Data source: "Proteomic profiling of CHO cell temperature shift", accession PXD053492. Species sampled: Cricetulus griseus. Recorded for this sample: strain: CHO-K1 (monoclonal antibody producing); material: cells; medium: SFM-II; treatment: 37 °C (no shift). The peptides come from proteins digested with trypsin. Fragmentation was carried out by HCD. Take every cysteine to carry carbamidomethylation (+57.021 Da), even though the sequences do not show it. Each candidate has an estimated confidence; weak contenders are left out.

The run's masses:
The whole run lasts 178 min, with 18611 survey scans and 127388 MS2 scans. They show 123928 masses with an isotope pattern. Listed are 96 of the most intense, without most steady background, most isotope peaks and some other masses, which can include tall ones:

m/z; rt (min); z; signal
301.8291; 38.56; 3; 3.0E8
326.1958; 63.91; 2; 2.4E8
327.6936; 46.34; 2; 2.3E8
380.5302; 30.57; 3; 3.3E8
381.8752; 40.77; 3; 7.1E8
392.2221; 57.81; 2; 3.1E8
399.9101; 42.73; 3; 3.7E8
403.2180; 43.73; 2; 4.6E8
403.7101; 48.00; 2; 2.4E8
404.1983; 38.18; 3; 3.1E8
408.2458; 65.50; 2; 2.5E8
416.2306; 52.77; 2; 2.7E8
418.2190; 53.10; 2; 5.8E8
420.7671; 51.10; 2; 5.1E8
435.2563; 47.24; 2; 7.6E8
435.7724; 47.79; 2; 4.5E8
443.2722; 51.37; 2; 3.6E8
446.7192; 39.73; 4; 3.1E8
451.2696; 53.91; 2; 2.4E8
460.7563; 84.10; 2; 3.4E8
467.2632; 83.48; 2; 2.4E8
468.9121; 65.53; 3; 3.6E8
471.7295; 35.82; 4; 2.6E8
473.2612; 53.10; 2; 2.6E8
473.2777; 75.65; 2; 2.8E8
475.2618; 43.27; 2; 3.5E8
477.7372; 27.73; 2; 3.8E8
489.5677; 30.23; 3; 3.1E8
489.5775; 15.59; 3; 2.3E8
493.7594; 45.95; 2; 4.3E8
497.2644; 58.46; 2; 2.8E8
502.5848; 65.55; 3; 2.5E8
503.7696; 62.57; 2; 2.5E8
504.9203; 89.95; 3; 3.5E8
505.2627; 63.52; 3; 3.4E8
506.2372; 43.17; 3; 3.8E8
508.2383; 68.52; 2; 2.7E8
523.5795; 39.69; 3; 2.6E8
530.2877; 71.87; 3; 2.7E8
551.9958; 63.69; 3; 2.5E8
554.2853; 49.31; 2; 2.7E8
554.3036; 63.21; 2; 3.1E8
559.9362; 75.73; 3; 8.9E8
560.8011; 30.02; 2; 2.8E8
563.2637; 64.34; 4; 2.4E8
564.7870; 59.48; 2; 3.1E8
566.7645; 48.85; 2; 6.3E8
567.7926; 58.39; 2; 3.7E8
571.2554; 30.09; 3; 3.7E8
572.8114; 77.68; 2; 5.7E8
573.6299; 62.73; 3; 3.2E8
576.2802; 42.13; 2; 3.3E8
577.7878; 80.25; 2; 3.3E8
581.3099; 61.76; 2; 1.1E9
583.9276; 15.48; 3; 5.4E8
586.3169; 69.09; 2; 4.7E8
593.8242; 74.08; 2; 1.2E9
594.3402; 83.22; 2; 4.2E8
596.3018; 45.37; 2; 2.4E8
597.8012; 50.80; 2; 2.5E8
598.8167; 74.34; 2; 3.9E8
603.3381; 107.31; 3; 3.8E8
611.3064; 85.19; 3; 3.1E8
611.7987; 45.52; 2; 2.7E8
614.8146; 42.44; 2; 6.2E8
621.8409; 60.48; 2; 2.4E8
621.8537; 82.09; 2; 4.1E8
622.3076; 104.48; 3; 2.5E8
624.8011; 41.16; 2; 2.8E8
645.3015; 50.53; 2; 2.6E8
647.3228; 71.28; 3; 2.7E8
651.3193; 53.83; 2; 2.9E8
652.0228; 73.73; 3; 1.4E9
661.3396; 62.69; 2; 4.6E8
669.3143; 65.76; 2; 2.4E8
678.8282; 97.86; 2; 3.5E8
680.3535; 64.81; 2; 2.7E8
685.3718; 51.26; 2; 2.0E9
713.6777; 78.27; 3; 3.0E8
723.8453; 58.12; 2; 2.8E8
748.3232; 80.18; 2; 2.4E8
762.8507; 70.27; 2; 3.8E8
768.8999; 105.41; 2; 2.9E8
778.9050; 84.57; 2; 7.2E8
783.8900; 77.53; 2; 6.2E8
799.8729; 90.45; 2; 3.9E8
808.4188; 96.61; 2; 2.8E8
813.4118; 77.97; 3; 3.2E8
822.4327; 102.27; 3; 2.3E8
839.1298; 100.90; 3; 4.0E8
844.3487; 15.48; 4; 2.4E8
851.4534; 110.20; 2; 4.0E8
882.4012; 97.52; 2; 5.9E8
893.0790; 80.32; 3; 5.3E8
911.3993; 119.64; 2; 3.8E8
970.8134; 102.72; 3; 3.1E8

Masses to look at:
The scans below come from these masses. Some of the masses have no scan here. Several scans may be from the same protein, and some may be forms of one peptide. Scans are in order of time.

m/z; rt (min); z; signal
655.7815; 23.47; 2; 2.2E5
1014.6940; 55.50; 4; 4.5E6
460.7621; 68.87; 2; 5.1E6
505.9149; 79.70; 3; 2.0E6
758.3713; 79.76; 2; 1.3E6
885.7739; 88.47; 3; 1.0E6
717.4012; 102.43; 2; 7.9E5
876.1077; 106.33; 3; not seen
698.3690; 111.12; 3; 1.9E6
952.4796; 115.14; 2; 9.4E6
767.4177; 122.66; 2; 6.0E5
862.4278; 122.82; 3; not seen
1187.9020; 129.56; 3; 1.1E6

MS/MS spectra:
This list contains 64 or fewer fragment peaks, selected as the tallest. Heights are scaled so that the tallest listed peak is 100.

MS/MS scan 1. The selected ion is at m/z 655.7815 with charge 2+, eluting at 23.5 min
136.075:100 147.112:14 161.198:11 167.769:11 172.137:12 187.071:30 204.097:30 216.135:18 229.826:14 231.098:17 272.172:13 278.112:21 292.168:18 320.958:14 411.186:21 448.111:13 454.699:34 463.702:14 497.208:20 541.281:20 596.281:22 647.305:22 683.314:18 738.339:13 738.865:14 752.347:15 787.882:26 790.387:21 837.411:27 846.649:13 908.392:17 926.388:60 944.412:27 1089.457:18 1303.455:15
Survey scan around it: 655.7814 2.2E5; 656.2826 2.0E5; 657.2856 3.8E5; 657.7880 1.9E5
Hits: unassigned

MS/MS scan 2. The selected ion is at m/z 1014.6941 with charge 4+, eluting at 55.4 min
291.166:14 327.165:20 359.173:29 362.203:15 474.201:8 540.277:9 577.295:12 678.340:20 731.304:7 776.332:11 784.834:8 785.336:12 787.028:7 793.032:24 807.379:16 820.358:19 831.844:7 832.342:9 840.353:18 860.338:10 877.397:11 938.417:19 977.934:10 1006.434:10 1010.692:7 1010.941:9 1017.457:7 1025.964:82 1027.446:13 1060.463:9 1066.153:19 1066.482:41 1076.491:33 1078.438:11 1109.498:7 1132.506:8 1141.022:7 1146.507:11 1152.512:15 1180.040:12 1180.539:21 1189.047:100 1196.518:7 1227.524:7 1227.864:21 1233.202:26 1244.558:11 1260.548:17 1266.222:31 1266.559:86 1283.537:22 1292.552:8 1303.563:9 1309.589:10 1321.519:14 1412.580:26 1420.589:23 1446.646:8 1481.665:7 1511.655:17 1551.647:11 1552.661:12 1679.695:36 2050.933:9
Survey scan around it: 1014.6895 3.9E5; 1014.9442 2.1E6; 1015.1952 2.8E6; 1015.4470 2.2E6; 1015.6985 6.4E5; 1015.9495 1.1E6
Hits:
  MQVDQEEPHAEEQQPQTPAENKVESEEMETSQAGSK (almost certain, 99%)
Fragment assignments: y3 (291.166), internal PQT (327.165), b3 (359.173), y4 (362.203), b4 (474.201), internal PAENK (540.277), y6 (577.295), y7 (678.340), b6 (731.304), b13^2 (776.332), y22^3 (793.032), y8 (807.379), b14-17^2 (831.844), b14-17^2 iso1 (832.342), b14^2 (840.353), b7 (860.338), y16^2 (877.397), y9 (938.417), y19-17^2 (1017.457), y19^2 (1025.964), y29^3 (1066.153), y29^3 iso1 (1066.482), y20^2 (1076.491), y22-18^2 (1180.040), y22-17^2 (1180.539), y22^2 (1189.047), y11 (1196.518), y33^3 (1233.202), y23-17^2 (1244.558), y34^3 (1266.222), y34^3 iso1 (1266.559), y12 (1283.537), y13 (1412.580), y27^2 (1481.665), y14 (1511.655), b13 (1551.647), b13 iso1 (1552.661), b14 (1679.695), y19 (2050.933)

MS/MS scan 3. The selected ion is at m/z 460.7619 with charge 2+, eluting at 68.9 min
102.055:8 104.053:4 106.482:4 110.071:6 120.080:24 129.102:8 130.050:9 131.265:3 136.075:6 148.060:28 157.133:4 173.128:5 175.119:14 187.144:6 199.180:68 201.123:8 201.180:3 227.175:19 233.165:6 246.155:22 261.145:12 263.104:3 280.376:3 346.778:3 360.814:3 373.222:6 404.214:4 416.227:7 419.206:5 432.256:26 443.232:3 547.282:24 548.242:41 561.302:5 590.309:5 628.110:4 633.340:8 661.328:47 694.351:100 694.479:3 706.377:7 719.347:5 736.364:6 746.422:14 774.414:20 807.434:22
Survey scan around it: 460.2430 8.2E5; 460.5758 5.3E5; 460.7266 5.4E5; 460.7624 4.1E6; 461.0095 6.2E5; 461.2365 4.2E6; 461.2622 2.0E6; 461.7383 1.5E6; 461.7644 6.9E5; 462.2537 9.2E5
Hits:
  ILFDSAVR (highly likely, 90%)
Fragment assignments: immonium F (120.080), y1 (175.119), a2 (199.180), b2 (227.175), internal FD (263.104), y4 (432.256), y5 (547.282), y6 (694.351), y7 (807.434)

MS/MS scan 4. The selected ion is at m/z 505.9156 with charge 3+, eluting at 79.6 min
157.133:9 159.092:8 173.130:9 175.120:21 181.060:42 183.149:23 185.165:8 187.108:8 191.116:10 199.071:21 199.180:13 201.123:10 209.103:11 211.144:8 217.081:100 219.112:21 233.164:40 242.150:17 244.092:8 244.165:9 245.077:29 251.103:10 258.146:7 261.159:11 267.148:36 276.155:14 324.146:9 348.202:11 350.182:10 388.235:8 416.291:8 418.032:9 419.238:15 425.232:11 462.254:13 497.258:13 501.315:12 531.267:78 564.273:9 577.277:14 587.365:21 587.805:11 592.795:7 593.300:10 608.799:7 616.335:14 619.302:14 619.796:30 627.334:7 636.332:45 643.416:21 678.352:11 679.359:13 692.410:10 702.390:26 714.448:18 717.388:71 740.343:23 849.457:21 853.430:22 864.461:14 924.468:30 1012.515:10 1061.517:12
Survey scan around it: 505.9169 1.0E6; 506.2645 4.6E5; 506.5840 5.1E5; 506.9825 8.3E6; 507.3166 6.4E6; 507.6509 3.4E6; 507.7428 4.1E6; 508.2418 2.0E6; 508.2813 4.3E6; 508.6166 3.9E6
Hits:
  DEPLHALYDSVEK (almost certain, 99%)
Fragment assignments: a2 (217.081), b2 (245.077), y2-18 (258.146), y2 (276.155), internal PLH (348.202), internal PLHA (419.238), y4 (462.254), y9^2 (531.267), y5 (577.277), y10^2 (587.805), y11-18^2 (627.334), y11^2 (636.332), y6 (740.343), y7 (853.430), y8 (924.468), y9 (1061.517)

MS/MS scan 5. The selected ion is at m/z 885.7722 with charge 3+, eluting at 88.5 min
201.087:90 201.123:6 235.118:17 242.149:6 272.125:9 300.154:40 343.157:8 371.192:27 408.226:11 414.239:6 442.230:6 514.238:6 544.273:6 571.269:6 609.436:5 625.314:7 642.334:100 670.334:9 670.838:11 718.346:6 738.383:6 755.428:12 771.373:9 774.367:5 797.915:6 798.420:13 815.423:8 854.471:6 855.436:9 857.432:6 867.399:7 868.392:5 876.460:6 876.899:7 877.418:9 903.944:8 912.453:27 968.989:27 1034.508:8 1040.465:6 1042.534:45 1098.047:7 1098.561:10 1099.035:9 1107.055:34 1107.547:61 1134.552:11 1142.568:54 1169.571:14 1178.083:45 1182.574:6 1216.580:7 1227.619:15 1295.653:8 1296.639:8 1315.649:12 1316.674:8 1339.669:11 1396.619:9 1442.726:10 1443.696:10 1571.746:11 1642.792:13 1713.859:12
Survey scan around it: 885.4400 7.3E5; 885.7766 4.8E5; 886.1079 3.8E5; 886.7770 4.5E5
Hits:
  AEVAAEFLNDRVPNCNVIPHFNK as its M+1 isotope (almost certain, 99%)
Fragment assignments: b2 (201.087), internal PH (235.118), internal VAA (242.149), internal AAE (272.125), b3 (300.154), b4 (371.192), y3 (408.226), b5 (442.230), b6 (571.269), y5-17 (625.314), y5 (642.334), y11^2 (670.334), y11^2 iso1 (670.838), b7 (718.346), y6-17 (738.383), y6 (755.428), y13^2 (797.915), y13^2 iso1 (798.420), y14^2 (855.436), y15-17^2 (903.944), y15^2 (912.453), y16^2 (968.989), y17^2 (1042.534), y18-18^2 (1098.047), y18^2 (1107.055), y18^2 iso1 (1107.547), y19^2 (1142.568), y20-17^2 (1169.571), y20^2 (1178.083), b11 (1216.580), y21^2 (1227.619), b12 (1315.649), y11 (1339.669)

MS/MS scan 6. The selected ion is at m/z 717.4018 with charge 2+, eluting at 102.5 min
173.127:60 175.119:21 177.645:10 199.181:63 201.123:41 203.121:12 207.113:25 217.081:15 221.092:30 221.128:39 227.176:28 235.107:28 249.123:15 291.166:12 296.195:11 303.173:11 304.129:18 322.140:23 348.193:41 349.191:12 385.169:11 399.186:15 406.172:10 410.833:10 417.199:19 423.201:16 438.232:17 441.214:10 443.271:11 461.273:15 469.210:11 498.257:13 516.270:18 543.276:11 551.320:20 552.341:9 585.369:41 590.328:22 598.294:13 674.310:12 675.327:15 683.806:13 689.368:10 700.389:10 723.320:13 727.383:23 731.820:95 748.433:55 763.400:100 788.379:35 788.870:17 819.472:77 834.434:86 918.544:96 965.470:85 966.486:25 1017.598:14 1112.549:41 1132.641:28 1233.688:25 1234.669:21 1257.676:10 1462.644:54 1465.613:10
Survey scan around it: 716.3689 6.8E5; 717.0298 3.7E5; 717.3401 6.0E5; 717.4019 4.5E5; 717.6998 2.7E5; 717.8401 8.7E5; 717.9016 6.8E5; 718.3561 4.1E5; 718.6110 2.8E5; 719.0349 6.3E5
Hits:
  SITDVVAYPISLR (almost certain, 99%)
Fragment assignments: a2 (173.127), y1 (175.119), b2 (201.123), b4-18 (399.186), b4 (417.199), b5-18 (498.257), b5 (516.270), y5 (585.369), y6 (748.433), y7 (819.472), y8 (918.544), y9 (1017.598), y10 (1132.641), y11 (1233.688)

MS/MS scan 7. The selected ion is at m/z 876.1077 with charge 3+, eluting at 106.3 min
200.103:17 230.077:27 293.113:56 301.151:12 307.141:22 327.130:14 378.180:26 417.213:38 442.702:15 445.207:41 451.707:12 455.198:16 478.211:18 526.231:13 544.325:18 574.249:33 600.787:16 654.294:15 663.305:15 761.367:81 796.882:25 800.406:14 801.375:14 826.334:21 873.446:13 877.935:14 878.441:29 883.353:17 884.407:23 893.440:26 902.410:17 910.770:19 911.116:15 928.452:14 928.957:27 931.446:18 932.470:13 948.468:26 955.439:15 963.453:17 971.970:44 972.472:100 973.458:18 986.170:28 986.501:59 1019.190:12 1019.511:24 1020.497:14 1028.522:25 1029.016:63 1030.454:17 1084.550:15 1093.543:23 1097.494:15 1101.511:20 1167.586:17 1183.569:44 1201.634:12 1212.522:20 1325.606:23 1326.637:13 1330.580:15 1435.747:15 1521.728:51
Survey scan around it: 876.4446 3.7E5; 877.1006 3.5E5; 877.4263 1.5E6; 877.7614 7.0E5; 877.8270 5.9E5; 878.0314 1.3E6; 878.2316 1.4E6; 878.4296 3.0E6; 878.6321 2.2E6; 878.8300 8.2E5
Hits:
  GGIEQTICMLDGVFAFILLDTANK (less likely, 35%)
Fragment assignments: y21^3 (800.406), b14 (1521.728)

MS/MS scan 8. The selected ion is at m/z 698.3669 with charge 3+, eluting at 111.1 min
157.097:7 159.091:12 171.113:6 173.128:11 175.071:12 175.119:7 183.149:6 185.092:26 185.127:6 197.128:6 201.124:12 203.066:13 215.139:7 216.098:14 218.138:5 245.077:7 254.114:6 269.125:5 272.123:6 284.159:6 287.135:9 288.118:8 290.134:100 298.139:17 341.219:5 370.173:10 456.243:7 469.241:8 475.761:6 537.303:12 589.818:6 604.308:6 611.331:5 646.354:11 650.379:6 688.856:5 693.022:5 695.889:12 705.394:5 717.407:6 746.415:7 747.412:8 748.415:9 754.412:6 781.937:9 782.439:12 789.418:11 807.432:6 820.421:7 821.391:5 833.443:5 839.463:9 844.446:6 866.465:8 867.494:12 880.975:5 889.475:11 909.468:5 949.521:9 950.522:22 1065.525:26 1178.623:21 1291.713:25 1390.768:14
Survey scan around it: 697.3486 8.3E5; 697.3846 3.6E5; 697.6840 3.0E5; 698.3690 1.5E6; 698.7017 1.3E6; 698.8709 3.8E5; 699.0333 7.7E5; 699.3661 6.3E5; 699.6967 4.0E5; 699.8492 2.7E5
Hits:
  DSITNATVLLDYHLNYLK (almost certain, 99%)
Fragment assignments: a2 (175.071), b2 (203.066), internal TNA-18 (269.125), internal TNA (287.135), b3-18 (298.139), y7^2 (475.761), y4 (537.303), y9^2 (589.818), y10^2 (646.354), y5 (650.379), y11^2 (695.889), y12^2 (746.415), y13^2 (781.937), y13^2 iso1 (782.439), y15-17^2 (880.975), y15^2 (889.475), y7 (950.522), y8 (1065.525), y9 (1178.623), y10 (1291.713), y11 (1390.768)

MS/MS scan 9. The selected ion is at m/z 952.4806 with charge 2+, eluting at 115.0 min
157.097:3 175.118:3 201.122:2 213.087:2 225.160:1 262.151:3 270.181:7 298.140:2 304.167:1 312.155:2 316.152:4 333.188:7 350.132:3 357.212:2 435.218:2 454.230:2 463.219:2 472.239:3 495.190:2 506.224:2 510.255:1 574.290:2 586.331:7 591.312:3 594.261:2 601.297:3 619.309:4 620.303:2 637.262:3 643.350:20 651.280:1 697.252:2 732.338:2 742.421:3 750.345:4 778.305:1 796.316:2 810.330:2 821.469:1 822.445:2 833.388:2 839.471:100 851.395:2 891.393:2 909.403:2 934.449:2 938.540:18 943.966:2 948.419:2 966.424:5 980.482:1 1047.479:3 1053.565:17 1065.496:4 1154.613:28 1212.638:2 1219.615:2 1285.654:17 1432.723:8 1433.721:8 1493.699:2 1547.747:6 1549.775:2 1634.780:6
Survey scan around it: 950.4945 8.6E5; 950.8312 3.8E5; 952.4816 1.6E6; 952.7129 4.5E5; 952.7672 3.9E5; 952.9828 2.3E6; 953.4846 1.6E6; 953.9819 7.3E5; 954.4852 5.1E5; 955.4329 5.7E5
Hits:
  GVLSDFMTDVPVGPGVASR (almost certain, 99%)
Fragment assignments: b2 (157.097), y1 (175.118), internal LS (201.122), y2 (262.151), b3 (270.181), internal LSD-18 (298.140), internal DVP (312.155), internal LSD (316.152), y3 (333.188), internal SDF (350.132), b4 (357.212), b5-18 (454.230), internal LSDF (463.219), b5 (472.239), internal DFMT (495.190), y6 (586.331), a6 (591.312), b6-18 (601.297), b6 (619.309), y7 (643.350), b7-18 (732.338), y8 (742.421), b7 (750.345), y9-17 (822.445), b8-18 (833.388), y9 (839.471), b8 (851.395), y10 (938.540), precursor-17^2 (943.966), b9-18 (948.419), b9 (966.424), b10-18 (1047.479), y11 (1053.565), b10 (1065.496), y12 (1154.613), y13 (1285.654), y14 (1432.723), y14 iso1 (1433.721), y15 (1547.747), y16 (1634.780)

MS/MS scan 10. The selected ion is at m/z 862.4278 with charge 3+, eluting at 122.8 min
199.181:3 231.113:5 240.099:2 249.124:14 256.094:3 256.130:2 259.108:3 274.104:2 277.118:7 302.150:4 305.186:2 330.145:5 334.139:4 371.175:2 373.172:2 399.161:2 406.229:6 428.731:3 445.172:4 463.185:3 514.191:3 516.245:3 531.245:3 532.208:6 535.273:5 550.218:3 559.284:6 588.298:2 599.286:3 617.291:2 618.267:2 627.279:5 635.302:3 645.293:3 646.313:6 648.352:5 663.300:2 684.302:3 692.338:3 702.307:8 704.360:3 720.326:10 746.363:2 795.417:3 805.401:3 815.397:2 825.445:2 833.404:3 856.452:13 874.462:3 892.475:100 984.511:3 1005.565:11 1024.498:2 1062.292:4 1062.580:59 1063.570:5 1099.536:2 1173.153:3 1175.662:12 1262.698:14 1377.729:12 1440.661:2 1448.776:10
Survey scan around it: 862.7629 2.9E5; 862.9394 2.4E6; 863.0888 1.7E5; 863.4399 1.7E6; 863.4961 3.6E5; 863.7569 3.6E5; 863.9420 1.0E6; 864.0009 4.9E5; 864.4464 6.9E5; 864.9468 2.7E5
Hits:
  LLPASFPCIFGPGEDQPLSPEASR (about even, 60%)
Fragment assignments: a2 (199.181), y8^2 (428.731), y5 (559.284), y6 (646.313), y8 (856.452), y9 (984.511), y10 (1099.536)
Further peaks fit a co-eluting peptide: EFADSLGIPFLETSAK, 2+, precursor 862.94. Ions: b2 (277.118), y4 (406.229), b4 (463.185), y5 (535.273), b5 (550.218), y6 (648.352), b6 (663.300), b8 (833.404), y8 (892.475), y9 (1005.565), y10 (1062.580), y11 (1175.662), y12 (1262.698), y13 (1377.729)

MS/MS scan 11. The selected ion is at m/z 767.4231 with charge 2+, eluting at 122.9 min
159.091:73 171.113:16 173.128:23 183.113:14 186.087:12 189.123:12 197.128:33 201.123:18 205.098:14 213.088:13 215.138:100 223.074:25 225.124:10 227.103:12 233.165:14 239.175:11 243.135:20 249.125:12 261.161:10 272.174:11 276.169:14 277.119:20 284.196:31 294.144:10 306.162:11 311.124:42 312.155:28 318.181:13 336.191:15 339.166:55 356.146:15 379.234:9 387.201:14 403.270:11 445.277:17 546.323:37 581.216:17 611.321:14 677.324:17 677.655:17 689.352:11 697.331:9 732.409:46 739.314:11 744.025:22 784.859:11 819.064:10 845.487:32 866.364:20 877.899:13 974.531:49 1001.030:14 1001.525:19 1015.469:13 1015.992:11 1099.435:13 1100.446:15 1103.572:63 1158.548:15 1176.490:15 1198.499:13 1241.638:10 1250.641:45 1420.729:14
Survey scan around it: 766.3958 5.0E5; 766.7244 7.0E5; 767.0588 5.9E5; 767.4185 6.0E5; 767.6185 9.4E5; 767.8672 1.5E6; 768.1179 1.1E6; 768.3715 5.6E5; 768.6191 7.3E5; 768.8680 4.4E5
Hits:
  LGLFEELWTAQVK (highly likely, 90%)
Fragment assignments: immonium W (159.091), b2 (171.113), b3 (284.196), internal GLF (318.181), y4 (445.277), y5 (546.323), b6 (689.352), y6 (732.409), y7 (845.487), y8 (974.531), y9 (1103.572), y10 (1250.641), y12 (1420.729)

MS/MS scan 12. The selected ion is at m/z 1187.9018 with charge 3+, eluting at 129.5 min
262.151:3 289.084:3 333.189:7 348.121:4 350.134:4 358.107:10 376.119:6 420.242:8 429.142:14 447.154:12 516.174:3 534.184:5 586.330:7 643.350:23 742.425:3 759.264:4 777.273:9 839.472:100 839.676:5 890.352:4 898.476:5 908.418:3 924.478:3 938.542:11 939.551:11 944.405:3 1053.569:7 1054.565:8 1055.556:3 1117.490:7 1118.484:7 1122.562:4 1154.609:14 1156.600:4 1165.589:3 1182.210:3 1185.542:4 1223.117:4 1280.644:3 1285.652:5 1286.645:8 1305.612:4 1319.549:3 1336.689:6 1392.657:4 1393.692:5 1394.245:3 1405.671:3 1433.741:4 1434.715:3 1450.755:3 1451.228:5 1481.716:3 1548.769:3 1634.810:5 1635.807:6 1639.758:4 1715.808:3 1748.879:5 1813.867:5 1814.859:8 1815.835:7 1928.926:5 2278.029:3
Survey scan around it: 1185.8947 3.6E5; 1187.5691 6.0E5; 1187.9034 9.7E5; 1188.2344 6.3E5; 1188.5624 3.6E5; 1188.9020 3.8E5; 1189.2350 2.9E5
Hits: none found

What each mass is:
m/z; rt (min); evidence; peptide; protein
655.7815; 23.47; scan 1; unknown; -
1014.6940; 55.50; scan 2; MQVDQEEPHAEEQQPQTPAENKVESEEMETSQAGSK; Hspa4
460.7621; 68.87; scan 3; ILFDSAVR; ASNS
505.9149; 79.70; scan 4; DEPLHALYDSVEK; ASNS
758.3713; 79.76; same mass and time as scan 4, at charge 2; DEPLHALYDSVEK; ASNS
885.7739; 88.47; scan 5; AEVAAEFLNDRVPNCNVIPHFNK as its M+1 isotope; Uba3
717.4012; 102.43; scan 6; SITDVVAYPISLR; Hspa4
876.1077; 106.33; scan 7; GGIEQTICMLDGVFAFILLDTANK (only a guess); ASNS, if the peptide is right
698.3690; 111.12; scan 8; DSITNATVLLDYHLNYLK; Fmr1
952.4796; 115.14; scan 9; GVLSDFMTDVPVGPGVASR; Tpd52l2
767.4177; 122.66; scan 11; LGLFEELWTAQVK; Threonine--tRNA ligase, mitochondrial (A0A061IL86)
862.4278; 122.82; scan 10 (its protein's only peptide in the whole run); LLPASFPCIFGPGEDQPLSPEASR (uncertain); Oplah, if the peptide is right (rests on one peptide)
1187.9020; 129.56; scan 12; unknown; -

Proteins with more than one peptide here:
- Scans 2 and 6: 2 peptides of Heat shock 70 kDa protein 4 (Hspa4, A0A9J7JVZ4). These scans cover residues 393-405 and 522-557 of its 840 residues.
- Scans 3 and 4: 2 peptides of Asparagine synthetase [glutamine-hydrolyzing] (ASNS, P19891). These scans cover residues 209-221 and 237-244 of its 561 residues. Scan 7 may belong here too.